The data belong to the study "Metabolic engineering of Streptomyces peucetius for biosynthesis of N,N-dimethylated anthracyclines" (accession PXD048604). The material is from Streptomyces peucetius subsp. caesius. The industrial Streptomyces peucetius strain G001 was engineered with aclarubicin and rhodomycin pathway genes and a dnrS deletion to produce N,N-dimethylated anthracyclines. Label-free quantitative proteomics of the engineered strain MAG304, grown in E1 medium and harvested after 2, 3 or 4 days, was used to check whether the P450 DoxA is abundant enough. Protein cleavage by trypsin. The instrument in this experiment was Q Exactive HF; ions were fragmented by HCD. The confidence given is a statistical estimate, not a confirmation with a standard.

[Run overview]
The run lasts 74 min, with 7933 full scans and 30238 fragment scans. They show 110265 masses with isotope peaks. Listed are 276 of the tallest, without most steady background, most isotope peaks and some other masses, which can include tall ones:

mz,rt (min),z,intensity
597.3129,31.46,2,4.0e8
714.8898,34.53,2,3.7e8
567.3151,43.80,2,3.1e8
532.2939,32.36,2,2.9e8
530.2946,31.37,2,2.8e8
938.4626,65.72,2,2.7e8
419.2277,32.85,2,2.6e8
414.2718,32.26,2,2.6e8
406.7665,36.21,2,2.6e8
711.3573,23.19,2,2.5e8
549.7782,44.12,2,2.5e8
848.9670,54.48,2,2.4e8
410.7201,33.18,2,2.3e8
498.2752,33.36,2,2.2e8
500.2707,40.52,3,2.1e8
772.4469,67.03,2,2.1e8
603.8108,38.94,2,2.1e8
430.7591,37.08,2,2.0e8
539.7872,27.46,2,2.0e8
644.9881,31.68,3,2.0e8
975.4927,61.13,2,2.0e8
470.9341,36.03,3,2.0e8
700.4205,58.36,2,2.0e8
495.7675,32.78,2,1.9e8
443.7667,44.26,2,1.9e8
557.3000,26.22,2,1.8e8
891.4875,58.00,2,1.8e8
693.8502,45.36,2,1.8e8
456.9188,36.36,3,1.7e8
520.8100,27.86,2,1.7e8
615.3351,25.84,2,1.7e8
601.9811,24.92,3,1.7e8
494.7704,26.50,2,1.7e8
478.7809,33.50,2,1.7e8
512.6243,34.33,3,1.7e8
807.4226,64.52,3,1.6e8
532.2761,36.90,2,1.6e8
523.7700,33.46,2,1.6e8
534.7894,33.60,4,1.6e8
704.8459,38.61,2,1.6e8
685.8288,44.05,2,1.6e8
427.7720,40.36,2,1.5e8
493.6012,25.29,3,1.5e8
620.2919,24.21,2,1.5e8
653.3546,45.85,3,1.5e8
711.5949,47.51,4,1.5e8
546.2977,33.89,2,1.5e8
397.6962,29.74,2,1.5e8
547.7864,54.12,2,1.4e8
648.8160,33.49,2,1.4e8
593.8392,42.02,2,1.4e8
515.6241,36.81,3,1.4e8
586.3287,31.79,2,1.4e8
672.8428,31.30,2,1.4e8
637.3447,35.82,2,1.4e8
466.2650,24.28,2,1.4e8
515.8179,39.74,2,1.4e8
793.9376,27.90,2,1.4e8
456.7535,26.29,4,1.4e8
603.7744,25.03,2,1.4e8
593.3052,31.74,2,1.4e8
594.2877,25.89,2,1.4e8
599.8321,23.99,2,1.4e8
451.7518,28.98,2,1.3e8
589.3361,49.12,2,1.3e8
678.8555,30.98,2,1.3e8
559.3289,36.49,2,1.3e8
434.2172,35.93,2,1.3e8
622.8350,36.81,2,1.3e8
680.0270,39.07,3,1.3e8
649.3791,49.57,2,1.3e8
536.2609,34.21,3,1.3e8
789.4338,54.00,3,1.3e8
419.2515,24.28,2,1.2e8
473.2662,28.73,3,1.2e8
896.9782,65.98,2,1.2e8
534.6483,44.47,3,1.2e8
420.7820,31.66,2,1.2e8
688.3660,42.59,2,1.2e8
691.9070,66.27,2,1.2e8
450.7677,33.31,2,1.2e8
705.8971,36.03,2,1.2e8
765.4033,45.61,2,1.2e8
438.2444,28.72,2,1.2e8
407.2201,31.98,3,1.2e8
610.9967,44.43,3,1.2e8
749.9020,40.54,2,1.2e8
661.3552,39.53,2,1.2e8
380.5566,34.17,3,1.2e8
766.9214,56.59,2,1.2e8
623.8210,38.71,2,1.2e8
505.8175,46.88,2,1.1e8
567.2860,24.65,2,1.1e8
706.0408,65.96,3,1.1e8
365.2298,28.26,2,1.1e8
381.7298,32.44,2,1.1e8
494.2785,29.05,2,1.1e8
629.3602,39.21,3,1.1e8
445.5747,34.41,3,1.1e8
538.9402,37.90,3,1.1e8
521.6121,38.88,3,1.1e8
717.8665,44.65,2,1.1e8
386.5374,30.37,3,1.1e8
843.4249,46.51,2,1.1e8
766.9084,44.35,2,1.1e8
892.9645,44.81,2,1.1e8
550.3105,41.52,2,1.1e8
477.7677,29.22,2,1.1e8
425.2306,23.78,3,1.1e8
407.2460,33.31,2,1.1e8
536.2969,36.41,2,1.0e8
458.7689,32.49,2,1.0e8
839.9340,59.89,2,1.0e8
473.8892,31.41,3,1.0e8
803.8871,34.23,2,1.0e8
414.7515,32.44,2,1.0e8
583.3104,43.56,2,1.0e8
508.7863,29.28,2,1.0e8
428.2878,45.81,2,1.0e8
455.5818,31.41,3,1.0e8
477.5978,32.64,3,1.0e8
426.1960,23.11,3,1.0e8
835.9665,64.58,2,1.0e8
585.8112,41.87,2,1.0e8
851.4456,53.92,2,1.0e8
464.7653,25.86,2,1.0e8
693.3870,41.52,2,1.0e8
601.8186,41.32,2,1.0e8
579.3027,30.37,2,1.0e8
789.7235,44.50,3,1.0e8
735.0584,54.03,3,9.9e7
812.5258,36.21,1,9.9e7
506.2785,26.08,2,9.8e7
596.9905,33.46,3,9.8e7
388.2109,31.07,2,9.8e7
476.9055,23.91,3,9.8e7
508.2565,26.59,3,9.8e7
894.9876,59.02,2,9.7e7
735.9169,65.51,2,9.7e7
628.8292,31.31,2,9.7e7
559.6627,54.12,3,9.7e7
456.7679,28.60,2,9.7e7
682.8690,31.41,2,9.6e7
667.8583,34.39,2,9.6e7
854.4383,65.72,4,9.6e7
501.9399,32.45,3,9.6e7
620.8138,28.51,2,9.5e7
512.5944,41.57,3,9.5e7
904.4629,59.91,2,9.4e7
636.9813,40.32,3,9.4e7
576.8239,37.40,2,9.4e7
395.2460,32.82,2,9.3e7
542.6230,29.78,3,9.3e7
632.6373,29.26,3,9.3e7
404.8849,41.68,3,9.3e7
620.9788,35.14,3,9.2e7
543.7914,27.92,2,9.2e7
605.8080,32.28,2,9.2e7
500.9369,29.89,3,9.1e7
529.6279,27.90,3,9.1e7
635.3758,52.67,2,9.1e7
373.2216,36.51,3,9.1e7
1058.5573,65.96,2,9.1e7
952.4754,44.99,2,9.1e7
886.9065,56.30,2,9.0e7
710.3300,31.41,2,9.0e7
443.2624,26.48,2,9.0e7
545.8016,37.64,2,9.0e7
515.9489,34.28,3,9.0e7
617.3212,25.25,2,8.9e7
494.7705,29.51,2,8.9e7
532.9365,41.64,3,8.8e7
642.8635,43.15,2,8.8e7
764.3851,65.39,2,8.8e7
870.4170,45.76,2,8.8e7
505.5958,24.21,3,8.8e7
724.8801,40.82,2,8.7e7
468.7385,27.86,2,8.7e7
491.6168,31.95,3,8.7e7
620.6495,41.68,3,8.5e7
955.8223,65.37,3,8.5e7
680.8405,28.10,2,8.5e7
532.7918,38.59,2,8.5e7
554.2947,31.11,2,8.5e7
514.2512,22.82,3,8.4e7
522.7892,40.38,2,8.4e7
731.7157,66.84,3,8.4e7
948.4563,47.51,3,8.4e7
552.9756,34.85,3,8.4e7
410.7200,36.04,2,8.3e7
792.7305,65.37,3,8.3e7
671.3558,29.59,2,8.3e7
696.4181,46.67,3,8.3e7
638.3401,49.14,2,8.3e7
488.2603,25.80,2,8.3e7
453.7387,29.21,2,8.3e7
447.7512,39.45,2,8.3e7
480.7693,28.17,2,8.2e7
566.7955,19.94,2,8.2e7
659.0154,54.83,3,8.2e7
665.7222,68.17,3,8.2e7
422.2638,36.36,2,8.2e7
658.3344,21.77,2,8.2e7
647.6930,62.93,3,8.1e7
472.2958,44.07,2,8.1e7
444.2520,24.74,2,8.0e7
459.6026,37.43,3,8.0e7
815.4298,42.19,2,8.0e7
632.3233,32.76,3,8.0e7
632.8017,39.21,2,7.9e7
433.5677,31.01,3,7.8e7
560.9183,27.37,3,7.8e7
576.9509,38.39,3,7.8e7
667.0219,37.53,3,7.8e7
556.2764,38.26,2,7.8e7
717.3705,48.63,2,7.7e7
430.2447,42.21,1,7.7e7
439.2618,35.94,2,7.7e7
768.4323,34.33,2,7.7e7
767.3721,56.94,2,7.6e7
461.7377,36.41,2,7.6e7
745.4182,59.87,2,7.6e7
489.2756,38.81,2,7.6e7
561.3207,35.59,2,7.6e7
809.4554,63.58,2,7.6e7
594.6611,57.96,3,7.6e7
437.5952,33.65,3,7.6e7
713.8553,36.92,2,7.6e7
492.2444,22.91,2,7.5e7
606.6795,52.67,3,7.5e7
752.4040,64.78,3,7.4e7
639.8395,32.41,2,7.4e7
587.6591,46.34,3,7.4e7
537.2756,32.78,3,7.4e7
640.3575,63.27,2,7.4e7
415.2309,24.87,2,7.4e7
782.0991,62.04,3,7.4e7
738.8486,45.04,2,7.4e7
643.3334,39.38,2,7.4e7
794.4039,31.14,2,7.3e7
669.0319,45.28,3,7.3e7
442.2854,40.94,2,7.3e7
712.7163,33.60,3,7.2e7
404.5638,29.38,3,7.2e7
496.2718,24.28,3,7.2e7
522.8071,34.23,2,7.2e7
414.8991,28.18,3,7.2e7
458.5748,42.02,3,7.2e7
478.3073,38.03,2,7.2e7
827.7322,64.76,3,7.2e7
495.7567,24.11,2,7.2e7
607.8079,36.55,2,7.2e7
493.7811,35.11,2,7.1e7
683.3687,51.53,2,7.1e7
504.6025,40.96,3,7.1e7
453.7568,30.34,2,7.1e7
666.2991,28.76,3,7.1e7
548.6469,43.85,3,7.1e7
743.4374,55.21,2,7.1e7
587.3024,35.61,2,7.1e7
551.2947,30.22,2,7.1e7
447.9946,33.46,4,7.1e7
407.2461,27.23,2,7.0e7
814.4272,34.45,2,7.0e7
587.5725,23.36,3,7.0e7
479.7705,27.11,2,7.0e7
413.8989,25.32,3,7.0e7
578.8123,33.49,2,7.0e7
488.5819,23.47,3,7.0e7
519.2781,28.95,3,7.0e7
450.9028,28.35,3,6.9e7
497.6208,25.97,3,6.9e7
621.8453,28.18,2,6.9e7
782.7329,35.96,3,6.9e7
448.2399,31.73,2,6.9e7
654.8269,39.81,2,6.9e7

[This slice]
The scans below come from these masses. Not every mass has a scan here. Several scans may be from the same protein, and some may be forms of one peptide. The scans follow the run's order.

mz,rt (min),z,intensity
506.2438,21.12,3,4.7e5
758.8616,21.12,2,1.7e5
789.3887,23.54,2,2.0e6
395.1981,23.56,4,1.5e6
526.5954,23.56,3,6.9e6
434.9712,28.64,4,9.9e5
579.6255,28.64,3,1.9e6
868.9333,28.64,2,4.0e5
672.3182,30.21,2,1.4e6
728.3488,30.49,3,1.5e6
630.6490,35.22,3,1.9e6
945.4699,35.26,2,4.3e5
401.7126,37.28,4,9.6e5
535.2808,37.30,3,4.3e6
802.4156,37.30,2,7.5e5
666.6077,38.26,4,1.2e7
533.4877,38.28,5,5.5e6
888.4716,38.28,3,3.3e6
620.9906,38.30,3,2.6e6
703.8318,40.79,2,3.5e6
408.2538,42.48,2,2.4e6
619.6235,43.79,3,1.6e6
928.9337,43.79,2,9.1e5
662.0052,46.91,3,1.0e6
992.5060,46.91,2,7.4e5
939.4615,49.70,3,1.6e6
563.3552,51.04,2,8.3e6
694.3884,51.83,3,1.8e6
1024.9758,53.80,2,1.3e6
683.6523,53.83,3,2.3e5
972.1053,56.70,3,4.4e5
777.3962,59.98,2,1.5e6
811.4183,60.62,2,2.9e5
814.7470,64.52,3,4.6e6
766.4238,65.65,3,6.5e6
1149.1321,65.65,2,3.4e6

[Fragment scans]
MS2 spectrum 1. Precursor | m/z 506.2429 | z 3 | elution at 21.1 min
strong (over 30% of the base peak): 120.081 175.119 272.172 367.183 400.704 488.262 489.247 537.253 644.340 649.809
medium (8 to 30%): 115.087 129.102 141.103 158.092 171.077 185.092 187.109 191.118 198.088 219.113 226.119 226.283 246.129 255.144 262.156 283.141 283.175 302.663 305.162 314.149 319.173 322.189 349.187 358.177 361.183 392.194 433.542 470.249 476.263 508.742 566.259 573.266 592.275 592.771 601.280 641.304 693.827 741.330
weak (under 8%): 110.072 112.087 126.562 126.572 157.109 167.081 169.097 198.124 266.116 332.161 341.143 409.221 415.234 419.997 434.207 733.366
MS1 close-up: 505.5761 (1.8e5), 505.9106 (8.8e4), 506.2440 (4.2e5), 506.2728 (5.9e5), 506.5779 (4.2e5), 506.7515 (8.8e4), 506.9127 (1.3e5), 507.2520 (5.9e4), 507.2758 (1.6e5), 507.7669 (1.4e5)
Peak assignments:
175.119,y1
120.081,imm(F)
367.183,y6(2+)
537.253,y10(2+)
649.809,y12(2+)
226.119,int. PQ
592.771,y11-17(2+)
601.280,y11(2+)
191.118,a2
158.092,y1-17
433.542,y12(3+)
508.742,y9(2+)
319.173,y3
566.259,int. PQGPAD
358.177,y6-18(2+)
141.103,int. AP-28
283.141,int. PQG
592.275,y11-18(2+)
302.663,y5(2+)
219.113,b2
112.087,imm(R-17)
157.109,y1-18
169.097,int. AP
198.124,int. PQ-28
733.366,y6
Likeliest peptide: FAPQGPADERESGR
Confidence in the match: 0.99

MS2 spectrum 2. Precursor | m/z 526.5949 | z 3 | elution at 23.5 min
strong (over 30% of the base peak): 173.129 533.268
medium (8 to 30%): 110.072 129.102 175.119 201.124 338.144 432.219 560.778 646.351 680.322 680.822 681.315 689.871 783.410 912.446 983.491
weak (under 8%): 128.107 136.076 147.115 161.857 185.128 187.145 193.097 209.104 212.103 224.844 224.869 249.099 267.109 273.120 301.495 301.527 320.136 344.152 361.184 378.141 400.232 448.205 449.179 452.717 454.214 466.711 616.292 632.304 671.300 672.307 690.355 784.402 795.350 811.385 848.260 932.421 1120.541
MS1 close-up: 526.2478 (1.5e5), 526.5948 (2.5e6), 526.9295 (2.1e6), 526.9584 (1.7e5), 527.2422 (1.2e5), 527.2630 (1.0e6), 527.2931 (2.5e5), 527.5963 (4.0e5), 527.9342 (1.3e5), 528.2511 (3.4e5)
Peak assignments:
173.129,a2
533.268,y5
680.822,y12-17(2+)
110.072,imm(H)
646.351,y6
783.410,y7
983.491,y9
432.219,y4
680.322,y12-18(2+)
560.778,y10(2+)
912.446,y8
201.124,b2
338.144,int. EHA
209.104,int. HA
616.292,y11-18(2+)
932.421,b8
320.136,int. EHA-18
267.109,int. EH
249.099,int. EH-18
361.184,y3
400.232,int. TAAR
273.120,y2-17
1120.541,y10
344.152,y3-17
466.711,b8(2+)
Likeliest peptide: SLQEHAEHLTAARD
Confidence in the match: 0.99

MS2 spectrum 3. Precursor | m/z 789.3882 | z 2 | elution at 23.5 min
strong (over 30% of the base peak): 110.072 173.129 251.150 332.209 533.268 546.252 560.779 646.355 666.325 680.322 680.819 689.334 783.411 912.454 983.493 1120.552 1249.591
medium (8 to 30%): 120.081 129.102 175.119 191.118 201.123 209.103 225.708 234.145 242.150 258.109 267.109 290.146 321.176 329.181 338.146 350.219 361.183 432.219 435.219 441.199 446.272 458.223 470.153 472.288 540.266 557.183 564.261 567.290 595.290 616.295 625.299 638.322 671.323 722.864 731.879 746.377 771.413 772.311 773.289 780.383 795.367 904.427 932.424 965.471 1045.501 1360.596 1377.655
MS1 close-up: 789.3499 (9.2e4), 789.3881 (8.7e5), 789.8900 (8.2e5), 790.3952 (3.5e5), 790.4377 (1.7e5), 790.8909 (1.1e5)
Same neutral mass as scan 2, at another charge and at about the same time. The peaks in common include that scan's y4, y5, y6, y7, y8, y9, y10 and y10(2+).
Peak assignments:
983.493,y9
783.411,y7
912.454,y8
1120.552,y10
560.779,y10(2+)
680.819,y12-17(2+)
173.129,a2
533.268,y5
110.072,imm(H)
646.355,y6
1249.591,y11
251.150,int. HL
689.334,y12(2+)
680.322,y12-18(2+)
666.325,b6
795.367,b7
595.290,b5
567.290,a5
432.219,y4
932.424,b8
780.383,precursor-18(2+)
201.123,b2
258.109,int. QE
722.864,b13(2+)
329.181,b3
361.183,y3
458.223,b4
625.299,y11(2+)
209.103,int. HA
1045.501,b9
441.199,b4-17
616.295,y11-18(2+)
965.471,y9-18
267.109,int. EH
1377.655,y12
638.322,a6
290.146,y2
338.146,int. EHA
242.150,int. LQ
904.427,a8
Likeliest peptide: SLQEHAEHLTAARD
Confidence in the match: 0.99

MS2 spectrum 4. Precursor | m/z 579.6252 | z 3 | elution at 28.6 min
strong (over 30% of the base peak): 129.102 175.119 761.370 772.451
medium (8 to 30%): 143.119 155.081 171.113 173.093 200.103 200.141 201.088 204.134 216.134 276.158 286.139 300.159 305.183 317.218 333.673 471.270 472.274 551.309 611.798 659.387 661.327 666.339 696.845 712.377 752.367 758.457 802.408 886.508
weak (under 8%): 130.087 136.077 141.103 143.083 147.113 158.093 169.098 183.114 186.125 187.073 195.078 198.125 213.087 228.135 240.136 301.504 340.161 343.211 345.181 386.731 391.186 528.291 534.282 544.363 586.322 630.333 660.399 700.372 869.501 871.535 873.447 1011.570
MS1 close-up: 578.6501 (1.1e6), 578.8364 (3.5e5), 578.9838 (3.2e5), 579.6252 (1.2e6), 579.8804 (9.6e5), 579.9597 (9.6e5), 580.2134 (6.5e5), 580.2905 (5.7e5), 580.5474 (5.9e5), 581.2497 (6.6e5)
Peak assignments:
175.119,y1
761.370,y13(2+)
696.845,y12(2+)
173.093,b3(2+)
551.309,y4
216.134,b2
276.158,y4(2+)
661.327,y11(2+)
611.798,y10(2+)
752.367,y13-18(2+)
300.159,int. EAV
333.673,y5(2+)
666.339,y5
136.077,imm(Y)
345.181,b3
391.186,y6(2+)
198.125,b2-18
158.093,y1-17
534.282,y4-17
Likeliest peptide: SKEAVVNLDDDYGRR
Confidence in the match: 0.99

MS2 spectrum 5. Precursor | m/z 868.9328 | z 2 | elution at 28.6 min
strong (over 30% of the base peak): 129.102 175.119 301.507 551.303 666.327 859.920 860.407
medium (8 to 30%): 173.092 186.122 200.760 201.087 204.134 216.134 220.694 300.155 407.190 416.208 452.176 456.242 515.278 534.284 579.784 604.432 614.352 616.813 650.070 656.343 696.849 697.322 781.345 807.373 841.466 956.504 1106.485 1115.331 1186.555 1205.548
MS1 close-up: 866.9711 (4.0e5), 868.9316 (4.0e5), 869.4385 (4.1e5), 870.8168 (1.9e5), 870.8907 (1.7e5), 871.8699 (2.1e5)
The same neutral mass as scan 4, in a different charge state and at about the same time. Shared peaks include scan 4's b2, y1, y4, y5 and y12(2+).
Peak assignments:
175.119,y1
551.303,y4
860.407,precursor-17(2+)
666.327,y5
859.920,precursor-18(2+)
515.278,b5
781.345,y6
1186.555,b11
216.134,b2
1106.485,y9-17
201.087,int. EA
841.466,b8
696.849,y12(2+)
614.352,b6
173.092,int. EA-28
300.155,int. EAV
1205.548,y10-17
534.284,y4-17
956.504,b9
416.208,b4
Likeliest peptide: SKEAVVNLDDDYGRR
Confidence in the match: 0.99

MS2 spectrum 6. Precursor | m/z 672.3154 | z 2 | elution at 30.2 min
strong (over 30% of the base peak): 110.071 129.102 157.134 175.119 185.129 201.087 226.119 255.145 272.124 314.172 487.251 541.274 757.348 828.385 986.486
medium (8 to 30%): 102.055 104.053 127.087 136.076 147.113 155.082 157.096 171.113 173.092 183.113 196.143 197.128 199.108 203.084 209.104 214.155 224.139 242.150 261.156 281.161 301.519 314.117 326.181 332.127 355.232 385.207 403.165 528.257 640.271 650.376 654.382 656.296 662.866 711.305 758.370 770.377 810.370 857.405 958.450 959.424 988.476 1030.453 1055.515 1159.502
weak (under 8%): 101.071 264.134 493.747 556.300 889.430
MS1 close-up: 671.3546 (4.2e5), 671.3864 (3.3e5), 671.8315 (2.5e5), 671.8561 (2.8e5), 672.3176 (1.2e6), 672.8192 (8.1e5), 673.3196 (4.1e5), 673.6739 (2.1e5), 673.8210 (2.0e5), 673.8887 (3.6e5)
Peak assignments:
185.129,b2
255.145,y2
157.134,a2
201.087,int. AE
828.385,y9
272.124,int. AEA
314.172,b3
757.348,y8
541.274,y6
110.071,imm(H)
959.424,y10
155.082,int. AT-18
1030.453,y11
656.296,y7
385.207,b4
173.092,int. AT
326.181,y3
403.165,int. AEAM
203.084,int. AM
102.055,imm(E)
1159.502,y12
104.053,imm(M)
810.370,y9-18
314.117,int. EAM-18
209.104,int. AH
332.127,int. EAM
Likeliest peptide: IAEAMATDGGTAHV
Confidence in the match: 0.99

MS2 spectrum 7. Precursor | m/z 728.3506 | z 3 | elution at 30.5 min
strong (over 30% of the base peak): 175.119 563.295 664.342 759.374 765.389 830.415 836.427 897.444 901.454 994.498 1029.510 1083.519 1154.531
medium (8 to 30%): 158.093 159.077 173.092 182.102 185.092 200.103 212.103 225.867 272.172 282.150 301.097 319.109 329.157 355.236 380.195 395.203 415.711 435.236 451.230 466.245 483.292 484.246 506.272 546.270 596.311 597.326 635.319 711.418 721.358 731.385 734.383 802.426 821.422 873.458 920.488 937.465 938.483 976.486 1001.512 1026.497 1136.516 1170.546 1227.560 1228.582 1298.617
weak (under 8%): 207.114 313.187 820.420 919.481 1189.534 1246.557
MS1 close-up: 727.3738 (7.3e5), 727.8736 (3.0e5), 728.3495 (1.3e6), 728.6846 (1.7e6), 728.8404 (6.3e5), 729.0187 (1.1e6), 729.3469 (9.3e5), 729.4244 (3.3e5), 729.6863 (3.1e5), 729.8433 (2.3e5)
Peak assignments:
563.295,y5
765.389,y7
830.415,b8
1029.510,b10
901.454,b9
836.427,y8
175.119,y1
994.498,y10
759.374,b7
1154.531,y11
664.342,y6
596.311,b6
415.711,b8(2+)
873.458,a9
976.486,y10-18
159.077,int. GT
200.103,int. AQ
802.426,a8
451.230,b9(2+)
937.465,y9
1001.512,a10
301.097,int. C[Carbamidomethyl]GT-18
1136.516,y11-18
329.157,b3
546.270,y5-17
282.150,y5(2+)
731.385,a7
380.195,b7(2+)
158.093,y1-17
466.245,y4
395.203,y3
173.092,int. TA
319.109,int. C[Carbamidomethyl]GT
1189.534,b11
1246.557,b12
Likeliest peptide: DGRPVAYAAQC[Carbamidomethyl]GTATTPAGYR
Confidence in the match: 0.99

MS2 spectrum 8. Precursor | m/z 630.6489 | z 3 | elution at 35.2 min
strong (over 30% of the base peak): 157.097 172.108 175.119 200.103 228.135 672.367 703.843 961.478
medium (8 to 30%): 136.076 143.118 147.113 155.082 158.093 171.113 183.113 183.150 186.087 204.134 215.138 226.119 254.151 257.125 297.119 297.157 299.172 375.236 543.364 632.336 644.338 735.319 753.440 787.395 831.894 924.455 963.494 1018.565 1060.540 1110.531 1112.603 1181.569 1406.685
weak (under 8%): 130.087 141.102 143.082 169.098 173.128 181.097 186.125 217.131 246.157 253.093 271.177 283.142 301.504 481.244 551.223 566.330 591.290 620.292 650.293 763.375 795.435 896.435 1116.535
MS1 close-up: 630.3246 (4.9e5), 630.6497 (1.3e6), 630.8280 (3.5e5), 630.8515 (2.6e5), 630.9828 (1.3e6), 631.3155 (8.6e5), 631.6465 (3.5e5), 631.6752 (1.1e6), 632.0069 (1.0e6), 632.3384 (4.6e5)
Peak assignments:
672.367,y6
200.103,int. GAA
703.843,y12(2+)
157.097,b2
175.119,y1
228.135,b3
924.455,y8
297.157,int. PQA
1110.531,y9
1406.685,y12
1181.569,y10
787.395,y7
299.172,b4
257.125,int. AGQ
735.319,int. PQAWHD
375.236,y3
158.093,y1-17
620.292,int. PQAWH
271.177,a4
763.375,b9-17
283.142,int. GQP
591.290,y10(2+)
Likeliest peptide: VGAAGQPQAWHDPAELSR
Confidence in the match: 0.99

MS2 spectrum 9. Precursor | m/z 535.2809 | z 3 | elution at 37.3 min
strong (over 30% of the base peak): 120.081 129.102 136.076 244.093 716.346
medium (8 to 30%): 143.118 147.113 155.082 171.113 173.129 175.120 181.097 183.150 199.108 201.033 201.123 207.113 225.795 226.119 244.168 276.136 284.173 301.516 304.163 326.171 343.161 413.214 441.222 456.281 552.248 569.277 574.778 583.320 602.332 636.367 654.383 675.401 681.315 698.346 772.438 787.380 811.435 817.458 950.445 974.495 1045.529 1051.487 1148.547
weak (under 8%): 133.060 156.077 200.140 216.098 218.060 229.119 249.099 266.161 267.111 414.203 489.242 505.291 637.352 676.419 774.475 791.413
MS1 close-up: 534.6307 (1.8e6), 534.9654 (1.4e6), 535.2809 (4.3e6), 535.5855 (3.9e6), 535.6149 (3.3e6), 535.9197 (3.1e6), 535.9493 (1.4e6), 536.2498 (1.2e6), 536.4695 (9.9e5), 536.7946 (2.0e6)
Peak assignments:
136.076,imm(Y)
120.081,imm(F)
716.346,y5
698.346,y5-18
787.380,y6
175.120,y1
950.445,y7
201.123,int. DL-28
569.277,y4
441.222,y3
1051.487,y8
1148.547,y9
574.778,y9(2+)
456.281,b4
636.367,b6-18
199.108,int. PT
171.113,int. PT-28
552.248,y4-17
654.383,b6
181.097,int. PT-18
326.171,b3-17
304.163,y2
276.136,y4-18(2+)
817.458,b7
249.099,int. HE-18
267.111,int. HE
229.119,int. DL
637.352,b6-17
Likeliest peptide: KVDLPTYAFQHER
Confidence in the match: 0.99
Looks chimeric with: GC[Carbamidomethyl]DQVAYLDAVEHK/3 at m/z 535.59, with y1 147.113, b2 218.060, y2 284.173, y3 413.214, y5 583.320, y7 811.435, y8 974.495, y9 1045.529

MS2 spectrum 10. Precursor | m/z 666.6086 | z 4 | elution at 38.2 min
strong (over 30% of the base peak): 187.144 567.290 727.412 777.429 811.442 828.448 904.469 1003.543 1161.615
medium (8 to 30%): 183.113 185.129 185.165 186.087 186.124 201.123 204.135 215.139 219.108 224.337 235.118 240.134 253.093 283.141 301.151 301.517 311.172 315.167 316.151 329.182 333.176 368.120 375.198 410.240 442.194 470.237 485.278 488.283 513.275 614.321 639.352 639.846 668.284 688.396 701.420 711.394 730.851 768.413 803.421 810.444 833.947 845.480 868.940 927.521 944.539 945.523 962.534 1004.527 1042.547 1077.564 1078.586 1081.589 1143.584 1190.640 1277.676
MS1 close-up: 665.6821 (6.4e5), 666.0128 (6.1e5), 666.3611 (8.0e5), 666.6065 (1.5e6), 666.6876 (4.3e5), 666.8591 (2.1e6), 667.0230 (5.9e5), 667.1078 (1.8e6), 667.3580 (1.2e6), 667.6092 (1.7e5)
Peak assignments:
187.144,a2
567.290,y5
828.448,b7
777.429,y7
727.412,b6
811.442,y16(2+)
810.444,b7-18
311.172,b3-18
962.534,y9
868.940,y17(2+)
201.123,int. TV
1077.564,y10
329.182,b3
1277.676,y12
639.352,y12(2+)
513.275,b9-17(2+)
945.523,y9-17
215.139,b2
927.521,b8
235.118,int. PH
315.167,y3-18
333.176,y3
485.278,b4
944.539,y9-18
301.151,int. DGK
186.124,y2-18
1042.547,b9
470.237,y4
204.135,y2
183.113,int. TV-18
316.151,y3-17
1190.640,y11
Likeliest peptide: TINRLETVDSGSISIDGKPLPHEGK
Confidence in the match: 0.99

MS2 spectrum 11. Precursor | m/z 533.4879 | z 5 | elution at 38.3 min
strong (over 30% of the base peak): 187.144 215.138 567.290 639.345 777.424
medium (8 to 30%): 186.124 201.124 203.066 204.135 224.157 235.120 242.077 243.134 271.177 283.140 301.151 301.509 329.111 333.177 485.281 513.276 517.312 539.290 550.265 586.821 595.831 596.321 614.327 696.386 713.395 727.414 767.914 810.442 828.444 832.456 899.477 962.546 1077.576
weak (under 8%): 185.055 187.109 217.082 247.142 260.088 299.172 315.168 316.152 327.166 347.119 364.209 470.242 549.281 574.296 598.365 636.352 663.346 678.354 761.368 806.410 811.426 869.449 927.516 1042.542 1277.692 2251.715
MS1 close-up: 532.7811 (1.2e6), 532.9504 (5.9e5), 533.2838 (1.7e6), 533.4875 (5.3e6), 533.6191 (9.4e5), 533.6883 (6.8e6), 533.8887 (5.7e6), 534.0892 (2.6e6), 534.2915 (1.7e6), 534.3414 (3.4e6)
Same neutral mass as scan 10, at another charge and at about the same time. Recurring here: scan 10's y4, y5, y7, y9, y10, y12, y12(2+) and y16(2+).
Peak assignments:
187.144,a2
777.424,y7
567.290,y5
639.345,y12(2+)
215.138,b2
828.444,b7
727.414,b6
186.124,y2-18
201.124,int. TV
513.276,b9-17(2+)
810.442,b7-18
1077.576,y10
586.821,y11-18(2+)
539.290,y10(2+)
595.831,y11(2+)
204.135,y2
485.281,b4
242.077,int. DSG-18
550.265,y5-17
962.546,y9
333.177,y3
203.066,int. DS
301.151,int. DGK
243.134,int. LE
235.120,int. PH
767.914,y15(2+)
1042.542,b9
927.516,b8
364.209,b6(2+)
811.426,y16(2+)
185.055,int. DS-18
315.168,y3-18
663.346,y6-17
187.109,y2-17
316.152,y3-17
347.119,int. DSGS
260.088,int. DSG
470.242,y4
549.281,y5-18
598.365,b5
1277.692,y12
574.296,int. PLPHE
Likeliest peptide: TINRLETVDSGSISIDGKPLPHEGK
Confidence in the match: 0.99

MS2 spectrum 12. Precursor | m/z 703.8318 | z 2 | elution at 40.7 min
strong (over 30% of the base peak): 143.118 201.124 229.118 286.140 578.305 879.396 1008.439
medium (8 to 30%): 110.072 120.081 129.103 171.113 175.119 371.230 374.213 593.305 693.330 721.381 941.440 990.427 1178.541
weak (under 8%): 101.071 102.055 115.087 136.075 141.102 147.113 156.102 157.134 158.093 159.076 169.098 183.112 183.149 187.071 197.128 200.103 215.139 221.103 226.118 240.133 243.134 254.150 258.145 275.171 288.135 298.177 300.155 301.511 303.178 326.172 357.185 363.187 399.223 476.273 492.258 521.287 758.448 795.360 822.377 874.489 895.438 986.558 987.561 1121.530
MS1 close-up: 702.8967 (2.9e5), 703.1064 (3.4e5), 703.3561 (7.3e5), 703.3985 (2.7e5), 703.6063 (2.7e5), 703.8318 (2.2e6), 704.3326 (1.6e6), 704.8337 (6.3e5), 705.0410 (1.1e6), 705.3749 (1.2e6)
Peak assignments:
201.124,a2
286.140,b3
229.118,b2
1008.439,y9
879.396,y8
578.305,y5
143.118,int. LG-28
175.119,y1
693.330,y6
1178.541,y11
990.427,y9-18
120.081,imm(F)
171.113,int. LG
371.230,a4
374.213,y3
822.377,y7
215.139,int. IE-28
303.178,y2
258.145,a3
200.103,int. AQ
102.055,imm(E)
1121.530,y10
399.223,b4
300.155,int. GIE
158.093,y1-17
243.134,int. IE
357.185,y3-17
521.287,y4
187.071,int. EG
101.071,imm(Q)
159.076,int. EG-28
Likeliest peptide: DLGIEGEDGFAQR
Confidence in the match: 0.99
Source protein: Peroxiredoxin (OGH68_23575, A0ABY6IAX7)

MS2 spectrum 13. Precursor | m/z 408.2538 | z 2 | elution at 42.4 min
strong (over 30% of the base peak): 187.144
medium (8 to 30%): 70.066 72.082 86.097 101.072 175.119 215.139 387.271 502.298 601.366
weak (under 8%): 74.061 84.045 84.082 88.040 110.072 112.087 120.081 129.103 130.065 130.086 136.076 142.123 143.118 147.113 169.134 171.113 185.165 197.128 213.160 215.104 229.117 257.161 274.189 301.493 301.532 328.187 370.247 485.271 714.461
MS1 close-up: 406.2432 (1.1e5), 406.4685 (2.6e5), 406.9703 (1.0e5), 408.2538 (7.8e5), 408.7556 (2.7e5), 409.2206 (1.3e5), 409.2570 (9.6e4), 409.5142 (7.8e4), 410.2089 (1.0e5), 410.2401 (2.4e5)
Peak assignments:
187.144,a2
86.097,imm(L/I)
601.366,y5
215.139,b2
387.271,y3
502.298,y4
72.082,imm(V)
175.119,y1
185.165,int. LV-28
74.061,a1
328.187,int. LVD
257.161,y2-17
112.087,imm(R-17)
213.160,int. LV
274.189,y2
370.247,y3-17
197.128,b2-18
485.271,y4-17
215.104,int. VD
229.117,int. DL
88.040,imm(D)
Likeliest peptide: TLVDLVR
Confidence in the match: 0.99

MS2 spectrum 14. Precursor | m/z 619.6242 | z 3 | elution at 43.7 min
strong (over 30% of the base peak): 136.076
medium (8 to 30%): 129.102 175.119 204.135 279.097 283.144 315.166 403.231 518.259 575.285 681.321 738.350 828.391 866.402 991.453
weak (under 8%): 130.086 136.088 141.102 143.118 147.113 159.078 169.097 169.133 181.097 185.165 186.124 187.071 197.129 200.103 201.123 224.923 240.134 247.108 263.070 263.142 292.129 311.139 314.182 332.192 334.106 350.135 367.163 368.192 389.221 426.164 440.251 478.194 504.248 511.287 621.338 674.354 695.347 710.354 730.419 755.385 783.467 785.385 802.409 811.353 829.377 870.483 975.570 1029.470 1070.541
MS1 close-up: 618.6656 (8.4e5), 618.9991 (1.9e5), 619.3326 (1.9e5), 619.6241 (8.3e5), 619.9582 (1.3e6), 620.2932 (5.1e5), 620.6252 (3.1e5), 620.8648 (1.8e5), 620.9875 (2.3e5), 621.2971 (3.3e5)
Peak assignments:
136.076,imm(Y)
681.321,y6
403.231,y4
738.350,b6
575.285,b5
828.391,y7
129.102,y1-18
518.259,y5
204.135,y2
283.144,int. YF-28
279.097,int. YD
315.166,y3-17
866.402,b7
991.453,y8
332.192,y3
504.248,b4
426.164,int. FYD
511.287,b5-64
802.409,b7-64
311.139,int. YF
314.182,y3-18
147.113,y1
350.135,int. DAY
292.129,int. YQ
186.124,y2-18
187.071,int. DA
130.086,y1-17
334.106,int. M[Oxidation]DA
200.103,int. AQ
1029.470,b8
674.354,b6-64
811.353,y7-17
263.070,int. M[Oxidation]D
389.221,b3
710.354,a6
478.194,int. DAYQ
440.251,b4-64
159.078,int. DA-28
Likeliest peptide: KLM[Oxidation]DAYQYFYDAQGK
Confidence in the match: 0.99

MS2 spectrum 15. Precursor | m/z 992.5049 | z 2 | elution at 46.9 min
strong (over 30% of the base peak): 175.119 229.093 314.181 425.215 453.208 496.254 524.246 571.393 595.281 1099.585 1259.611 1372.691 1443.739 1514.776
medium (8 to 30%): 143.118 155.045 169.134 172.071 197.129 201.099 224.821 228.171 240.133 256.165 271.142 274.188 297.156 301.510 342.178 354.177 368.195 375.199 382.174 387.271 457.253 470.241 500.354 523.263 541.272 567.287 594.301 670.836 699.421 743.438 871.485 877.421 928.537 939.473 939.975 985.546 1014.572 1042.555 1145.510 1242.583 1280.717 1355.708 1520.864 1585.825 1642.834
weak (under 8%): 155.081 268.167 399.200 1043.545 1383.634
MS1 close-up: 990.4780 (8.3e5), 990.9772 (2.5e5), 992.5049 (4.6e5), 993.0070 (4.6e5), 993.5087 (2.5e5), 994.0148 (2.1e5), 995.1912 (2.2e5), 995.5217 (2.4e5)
Peak assignments: none
Likeliest peptide: unassigned

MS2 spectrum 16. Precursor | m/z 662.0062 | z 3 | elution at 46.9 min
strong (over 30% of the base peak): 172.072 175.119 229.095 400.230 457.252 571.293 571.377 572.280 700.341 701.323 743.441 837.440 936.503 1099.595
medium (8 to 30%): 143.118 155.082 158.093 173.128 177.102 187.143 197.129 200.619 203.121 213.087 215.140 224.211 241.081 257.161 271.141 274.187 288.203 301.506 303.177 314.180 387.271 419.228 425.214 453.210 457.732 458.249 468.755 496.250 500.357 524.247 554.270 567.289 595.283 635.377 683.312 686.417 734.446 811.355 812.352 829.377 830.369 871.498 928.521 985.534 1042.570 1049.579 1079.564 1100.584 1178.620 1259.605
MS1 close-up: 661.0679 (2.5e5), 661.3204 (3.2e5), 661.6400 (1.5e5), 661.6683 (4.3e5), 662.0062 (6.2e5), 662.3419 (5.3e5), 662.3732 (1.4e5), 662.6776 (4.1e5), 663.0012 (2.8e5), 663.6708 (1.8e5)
Peak assignments:
175.119,y1
743.441,y7
1099.595,y12
229.095,b3
172.072,b2
274.187,y2
387.271,y3
1259.605,y13
500.357,y4
1042.570,y11
158.093,y1-17
271.141,int. GAAA
257.161,y2-17
985.534,y10
871.498,y8
928.521,y9
686.417,y6
Likeliest peptide: [Carbamidomethyl]-GGGIGAAALC[Carbamidomethyl]GGGGQGDALIVR
Confidence in the match: 0.40

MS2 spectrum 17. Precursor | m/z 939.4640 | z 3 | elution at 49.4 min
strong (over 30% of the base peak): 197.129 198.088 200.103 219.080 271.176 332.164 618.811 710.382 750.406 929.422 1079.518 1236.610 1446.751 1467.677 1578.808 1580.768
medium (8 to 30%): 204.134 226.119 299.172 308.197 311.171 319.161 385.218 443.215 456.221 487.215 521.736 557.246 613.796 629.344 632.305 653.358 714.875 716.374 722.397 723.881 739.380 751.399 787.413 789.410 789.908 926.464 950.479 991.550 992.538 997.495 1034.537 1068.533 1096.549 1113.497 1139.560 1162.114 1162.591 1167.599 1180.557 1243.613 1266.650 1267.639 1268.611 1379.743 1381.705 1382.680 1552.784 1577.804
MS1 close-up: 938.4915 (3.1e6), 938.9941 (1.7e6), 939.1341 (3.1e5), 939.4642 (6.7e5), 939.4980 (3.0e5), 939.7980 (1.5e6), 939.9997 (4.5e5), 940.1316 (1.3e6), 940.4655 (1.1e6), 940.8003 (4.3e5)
Peak assignments:
332.164,int. MLS
1236.610,y11
1467.677,b13
618.811,y11(2+)
929.422,y8
1580.768,b14
1079.518,b9
787.413,b7
487.215,y4
443.215,int. PAHH
1139.560,y10
308.197,int. LPP
950.479,b8
385.218,b3
1180.557,b10
629.344,b5
632.305,b11-18(2+)
716.374,b6
Likeliest peptide: RIDMLSAYETTGELPPIPAHHPQQD
Confidence in the match: 0.99

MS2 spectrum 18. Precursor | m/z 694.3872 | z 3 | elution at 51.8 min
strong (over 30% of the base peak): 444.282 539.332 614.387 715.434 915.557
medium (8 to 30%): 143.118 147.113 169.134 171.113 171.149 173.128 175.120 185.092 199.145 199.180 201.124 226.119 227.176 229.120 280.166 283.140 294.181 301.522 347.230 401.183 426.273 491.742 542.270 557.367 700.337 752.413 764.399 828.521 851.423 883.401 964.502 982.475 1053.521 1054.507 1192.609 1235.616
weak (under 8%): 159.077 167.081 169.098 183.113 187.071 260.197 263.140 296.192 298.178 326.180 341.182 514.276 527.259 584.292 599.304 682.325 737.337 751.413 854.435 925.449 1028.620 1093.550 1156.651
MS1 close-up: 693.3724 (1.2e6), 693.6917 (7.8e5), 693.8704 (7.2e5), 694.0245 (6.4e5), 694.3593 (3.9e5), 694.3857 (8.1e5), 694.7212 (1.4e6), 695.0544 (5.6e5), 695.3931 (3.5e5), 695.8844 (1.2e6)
Peak assignments:
444.282,y4
715.434,y7
915.557,y9
614.387,y6
700.337,b7
1053.521,b11
173.128,int. LS-28
143.118,a2
201.124,int. LS
171.113,b2
147.113,y1
491.742,b10(2+)
828.521,y8
426.273,y4-18
1235.616,b13-18
280.166,int. LPS-18
982.475,b10
226.119,int. PQ
542.270,b5
283.140,int. PQG
347.230,y3
185.092,int. PS
557.367,y5
527.259,b11(2+)
682.325,b7-18
925.449,b9
183.113,int. LS-18
260.197,y2
514.276,a5
298.178,int. LPS
167.081,int. PS-18
159.077,int. GT
Likeliest peptide: AVAYHGTPQGALSITGLPSLK
Confidence in the match: 0.99

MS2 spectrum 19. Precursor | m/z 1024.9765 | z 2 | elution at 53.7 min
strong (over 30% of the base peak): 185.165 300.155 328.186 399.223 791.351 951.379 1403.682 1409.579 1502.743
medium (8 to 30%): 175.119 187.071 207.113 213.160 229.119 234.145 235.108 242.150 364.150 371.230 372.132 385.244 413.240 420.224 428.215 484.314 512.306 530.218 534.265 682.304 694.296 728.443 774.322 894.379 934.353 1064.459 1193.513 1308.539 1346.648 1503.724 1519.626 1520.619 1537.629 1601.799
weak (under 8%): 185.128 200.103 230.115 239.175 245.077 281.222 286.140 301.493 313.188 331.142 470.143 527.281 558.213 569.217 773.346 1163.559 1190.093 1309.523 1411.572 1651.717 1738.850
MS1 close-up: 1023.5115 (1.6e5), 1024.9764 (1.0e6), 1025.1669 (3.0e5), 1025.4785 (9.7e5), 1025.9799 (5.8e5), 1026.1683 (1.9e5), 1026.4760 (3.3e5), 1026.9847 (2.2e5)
Peak assignments:
791.351,y6
300.155,int. LDA
399.223,b4
328.186,b3
951.379,y7
1409.579,y11
185.165,a2
213.160,b2
1520.619,y12-17
1308.539,y10
234.145,y2
372.132,int. PC[Carbamidomethyl]N
1193.513,y9
1064.459,y8
774.322,y6-17
371.230,a4
484.314,a5
1537.629,y12
534.265,y4
420.224,y3
242.150,int. LQ
512.306,b5
413.240,int. LDAL
1519.626,y12-18
187.071,int. DA
428.215,int. DALQ
934.353,y7-17
229.119,int. LD
694.296,y5
558.213,int. PC[Carbamidomethyl]NW
185.128,int. AL
773.346,y6-18
245.077,int. DE
313.188,int. ALQ
230.115,int. QT
Likeliest peptide: VLDALQTDELC[Carbamidomethyl]PC[Carbamidomethyl]NWSK
Confidence in the match: 0.99
Source protein: Peroxiredoxin (OGH68_23575, A0ABY6IAX7)
Looks chimeric with: YAEMAQVQADAGVHVVGPSGMMDGQIGVVR/3 at m/z 1024.83, with y1 175.119, b2 235.108, b3 364.150, y7 728.443, y13 1346.648, y14 1403.682, y15 1502.743

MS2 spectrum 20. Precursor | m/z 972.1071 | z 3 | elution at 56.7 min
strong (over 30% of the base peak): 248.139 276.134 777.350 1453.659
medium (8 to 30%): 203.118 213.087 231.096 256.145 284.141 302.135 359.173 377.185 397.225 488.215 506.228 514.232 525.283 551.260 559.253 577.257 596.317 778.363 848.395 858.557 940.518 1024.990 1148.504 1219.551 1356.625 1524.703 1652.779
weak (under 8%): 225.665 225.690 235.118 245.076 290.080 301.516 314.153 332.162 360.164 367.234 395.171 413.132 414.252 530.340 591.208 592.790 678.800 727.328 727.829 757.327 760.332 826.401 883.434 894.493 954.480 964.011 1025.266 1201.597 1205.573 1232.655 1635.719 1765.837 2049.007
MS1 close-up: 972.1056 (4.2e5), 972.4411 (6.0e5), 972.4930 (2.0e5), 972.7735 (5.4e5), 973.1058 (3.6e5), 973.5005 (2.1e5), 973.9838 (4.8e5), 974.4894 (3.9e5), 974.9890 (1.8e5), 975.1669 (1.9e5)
Peak assignments:
248.139,a2
1453.659,y12
777.350,y6
276.134,b2
1024.990,y17(2+)
284.141,int. PW
1524.703,y13
848.395,y7
488.215,b4-18
1148.504,y9
359.173,b3-18
256.145,int. PW-28
559.253,b5-18
302.135,int. TEA
1219.551,y10
377.185,b3
525.283,int. PWLQ
397.225,int. PWL
1356.625,y11
596.317,int. PWLQA
506.228,b4
551.260,y4
231.096,int. TE
1652.779,y14
213.087,int. TE-18
577.257,b5
727.829,y12(2+)+i
235.118,int. PH
727.328,y12(2+)
883.434,y15(2+)
1635.719,y14-17
290.080,int. C[Carbamidomethyl]E
2049.007,y17
678.800,y11(2+)
1765.837,y15
760.332,y6-17
Likeliest peptide: [Carbamidomethyl]-AFTEAC[Carbamidomethyl]EPWLQAPHANWAPENFDR
Confidence in the match: 0.70

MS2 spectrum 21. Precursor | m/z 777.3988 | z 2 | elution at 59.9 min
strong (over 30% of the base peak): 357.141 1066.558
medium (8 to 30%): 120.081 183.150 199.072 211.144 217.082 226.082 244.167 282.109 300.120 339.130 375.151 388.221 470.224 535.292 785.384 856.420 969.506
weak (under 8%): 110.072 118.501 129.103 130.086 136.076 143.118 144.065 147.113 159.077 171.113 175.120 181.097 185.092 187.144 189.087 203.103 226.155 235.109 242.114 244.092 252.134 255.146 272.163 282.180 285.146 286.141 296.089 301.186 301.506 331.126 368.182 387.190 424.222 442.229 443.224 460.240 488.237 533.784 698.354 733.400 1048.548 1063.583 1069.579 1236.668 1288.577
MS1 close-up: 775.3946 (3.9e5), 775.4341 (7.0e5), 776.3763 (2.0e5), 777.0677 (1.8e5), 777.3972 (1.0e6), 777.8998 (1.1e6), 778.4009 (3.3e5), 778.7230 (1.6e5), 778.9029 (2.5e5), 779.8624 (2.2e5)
Peak assignments:
1066.558,y10
357.141,b4-18
856.420,y8
375.151,b4
183.150,int. LP-28
388.221,y4
217.082,b2
785.384,y7
300.120,b3-18
211.144,int. LP
535.292,y5
244.167,y2
199.072,b2-18
969.506,y9
470.224,b5-18
120.081,imm(F)
460.240,a5
159.077,int. TG
282.180,int. PLA
301.186,y3
129.103,y1-18
189.087,a2
698.354,y6
488.237,b5
533.784,y10(2+)
171.113,int. GL
147.113,y1
136.076,imm(Y)
1048.548,y10-18
185.092,int. TT-18
130.086,y1-17
272.163,int. TGL
143.118,int. GL-28
1236.668,y12
235.109,int. FS
203.103,int. TT
242.114,int. SGP
226.155,y2-18
Likeliest peptide: DTTGLPLASYFSGPK
Confidence in the match: 0.99

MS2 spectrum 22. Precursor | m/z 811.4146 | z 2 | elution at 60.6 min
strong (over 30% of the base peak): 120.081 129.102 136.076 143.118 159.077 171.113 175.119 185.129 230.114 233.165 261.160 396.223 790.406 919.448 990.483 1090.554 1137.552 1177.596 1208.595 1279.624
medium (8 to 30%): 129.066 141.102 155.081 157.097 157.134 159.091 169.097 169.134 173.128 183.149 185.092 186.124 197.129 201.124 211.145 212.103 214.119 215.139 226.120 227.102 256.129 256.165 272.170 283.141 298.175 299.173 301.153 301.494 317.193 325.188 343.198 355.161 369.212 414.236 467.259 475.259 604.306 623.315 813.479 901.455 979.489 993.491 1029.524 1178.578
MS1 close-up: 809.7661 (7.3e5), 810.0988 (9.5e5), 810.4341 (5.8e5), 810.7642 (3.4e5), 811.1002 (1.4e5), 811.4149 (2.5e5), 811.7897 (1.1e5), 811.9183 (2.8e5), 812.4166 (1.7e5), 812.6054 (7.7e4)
Peak assignments:
230.114,b3
120.081,imm(F)
990.483,y10
1137.552,y11
175.119,y1
1208.595,y12
790.406,y8
919.448,b10
159.077,b2
396.223,b5-18
1279.624,y13
185.129,int. AL
325.188,b4-18
414.236,b5
214.119,int. AAA
212.103,b3-18
475.259,y5
301.153,int. SAAA
157.134,int. AL-28
343.198,b4
467.259,b6-18
256.165,int. AAL
604.306,y6
317.193,y3
Likeliest peptide: SAALAAFAESVESAAAR
Confidence in the match: 0.99

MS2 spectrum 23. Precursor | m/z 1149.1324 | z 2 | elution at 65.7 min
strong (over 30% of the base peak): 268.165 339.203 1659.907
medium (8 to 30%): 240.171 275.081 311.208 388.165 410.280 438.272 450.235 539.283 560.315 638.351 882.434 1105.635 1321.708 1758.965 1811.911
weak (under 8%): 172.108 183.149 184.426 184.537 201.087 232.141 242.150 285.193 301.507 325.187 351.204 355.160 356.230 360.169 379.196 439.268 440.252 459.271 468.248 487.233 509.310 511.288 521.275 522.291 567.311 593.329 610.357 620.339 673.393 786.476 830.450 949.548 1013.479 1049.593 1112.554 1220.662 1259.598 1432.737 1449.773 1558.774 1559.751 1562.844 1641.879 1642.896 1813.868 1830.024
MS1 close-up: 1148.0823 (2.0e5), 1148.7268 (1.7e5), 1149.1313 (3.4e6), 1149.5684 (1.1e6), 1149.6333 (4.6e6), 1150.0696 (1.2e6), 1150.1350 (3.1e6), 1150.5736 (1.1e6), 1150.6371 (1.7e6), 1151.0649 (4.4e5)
Peak assignments:
1659.907,y16
339.203,int. PLQ
268.165,int. PGL
1105.635,y11
438.272,int. VPLQ
539.283,b6
638.351,b7
1321.708,y13
560.315,y6
450.235,b5-18
1758.965,y17
949.548,y9
1449.773,y14
1642.896,y16-17
468.248,b5
1830.024,y18
673.393,y7
459.271,y5
610.357,a7
1220.662,y12
242.150,int. LQ
511.288,a6
521.275,b6-18
786.476,y8
1641.879,y16-18
232.141,y2
1562.844,y15
201.087,b2
1432.737,y14-17
830.450,y16(2+)
440.252,a5
620.339,b7-18
355.160,b4
Likeliest peptide: AEPGLAVPLQTDGVYLITGGLGR
Confidence in the match: 0.99

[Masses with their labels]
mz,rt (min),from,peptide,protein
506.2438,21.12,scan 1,FAPQGPADERESGR,-
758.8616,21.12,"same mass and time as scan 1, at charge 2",FAPQGPADERESGR,-
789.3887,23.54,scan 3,SLQEHAEHLTAARD,-
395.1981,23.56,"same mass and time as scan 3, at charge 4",SLQEHAEHLTAARD,-
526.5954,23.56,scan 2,SLQEHAEHLTAARD,-
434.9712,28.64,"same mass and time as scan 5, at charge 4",SKEAVVNLDDDYGRR,-
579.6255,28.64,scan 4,SKEAVVNLDDDYGRR,-
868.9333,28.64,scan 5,SKEAVVNLDDDYGRR,-
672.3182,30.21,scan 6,IAEAMATDGGTAHV,-
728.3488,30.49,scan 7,DGRPVAYAAQC[Carbamidomethyl]GTATTPAGYR,-
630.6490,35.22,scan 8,VGAAGQPQAWHDPAELSR,-
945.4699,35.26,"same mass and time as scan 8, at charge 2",VGAAGQPQAWHDPAELSR,-
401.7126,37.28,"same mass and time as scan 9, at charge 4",KVDLPTYAFQHER,-
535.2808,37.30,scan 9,KVDLPTYAFQHER,-
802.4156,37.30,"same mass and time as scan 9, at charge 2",KVDLPTYAFQHER,-
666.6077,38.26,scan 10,TINRLETVDSGSISIDGKPLPHEGK,-
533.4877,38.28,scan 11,TINRLETVDSGSISIDGKPLPHEGK,-
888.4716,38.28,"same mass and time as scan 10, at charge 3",TINRLETVDSGSISIDGKPLPHEGK,-
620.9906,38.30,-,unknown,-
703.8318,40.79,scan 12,DLGIEGEDGFAQR,Peroxiredoxin (A0ABY6IAX7)
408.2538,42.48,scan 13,TLVDLVR,-
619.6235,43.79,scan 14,KLM[Oxidation]DAYQYFYDAQGK,-
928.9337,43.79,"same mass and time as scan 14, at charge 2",KLM[Oxidation]DAYQYFYDAQGK,-
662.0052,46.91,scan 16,[Carbamidomethyl]-GGGIGAAALC[Carbamidomethyl]GGGGQGDALIVR (only a guess),-
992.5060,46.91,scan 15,unknown,-
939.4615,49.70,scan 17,RIDMLSAYETTGELPPIPAHHPQQD,-
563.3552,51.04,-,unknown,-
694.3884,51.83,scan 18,AVAYHGTPQGALSITGLPSLK,-
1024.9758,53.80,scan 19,VLDALQTDELC[Carbamidomethyl]PC[Carbamidomethyl]NWSK,Peroxiredoxin (A0ABY6IAX7)
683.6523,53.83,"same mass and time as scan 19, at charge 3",VLDALQTDELC[Carbamidomethyl]PC[Carbamidomethyl]NWSK,Peroxiredoxin (A0ABY6IAX7)
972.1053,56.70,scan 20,[Carbamidomethyl]-AFTEAC[Carbamidomethyl]EPWLQAPHANWAPENFDR (uncertain),-
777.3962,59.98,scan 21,DTTGLPLASYFSGPK,-
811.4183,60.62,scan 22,SAALAAFAESVESAAAR,-
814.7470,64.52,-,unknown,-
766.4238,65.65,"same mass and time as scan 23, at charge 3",AEPGLAVPLQTDGVYLITGGLGR,-
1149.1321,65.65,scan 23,AEPGLAVPLQTDGVYLITGGLGR,-

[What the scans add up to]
- Scans 12 and 19: 2 peptides of Peroxiredoxin (OGH68_23575, A0ABY6IAX7). These scans cover residues 111-123 and 154-170 of its 184 residues.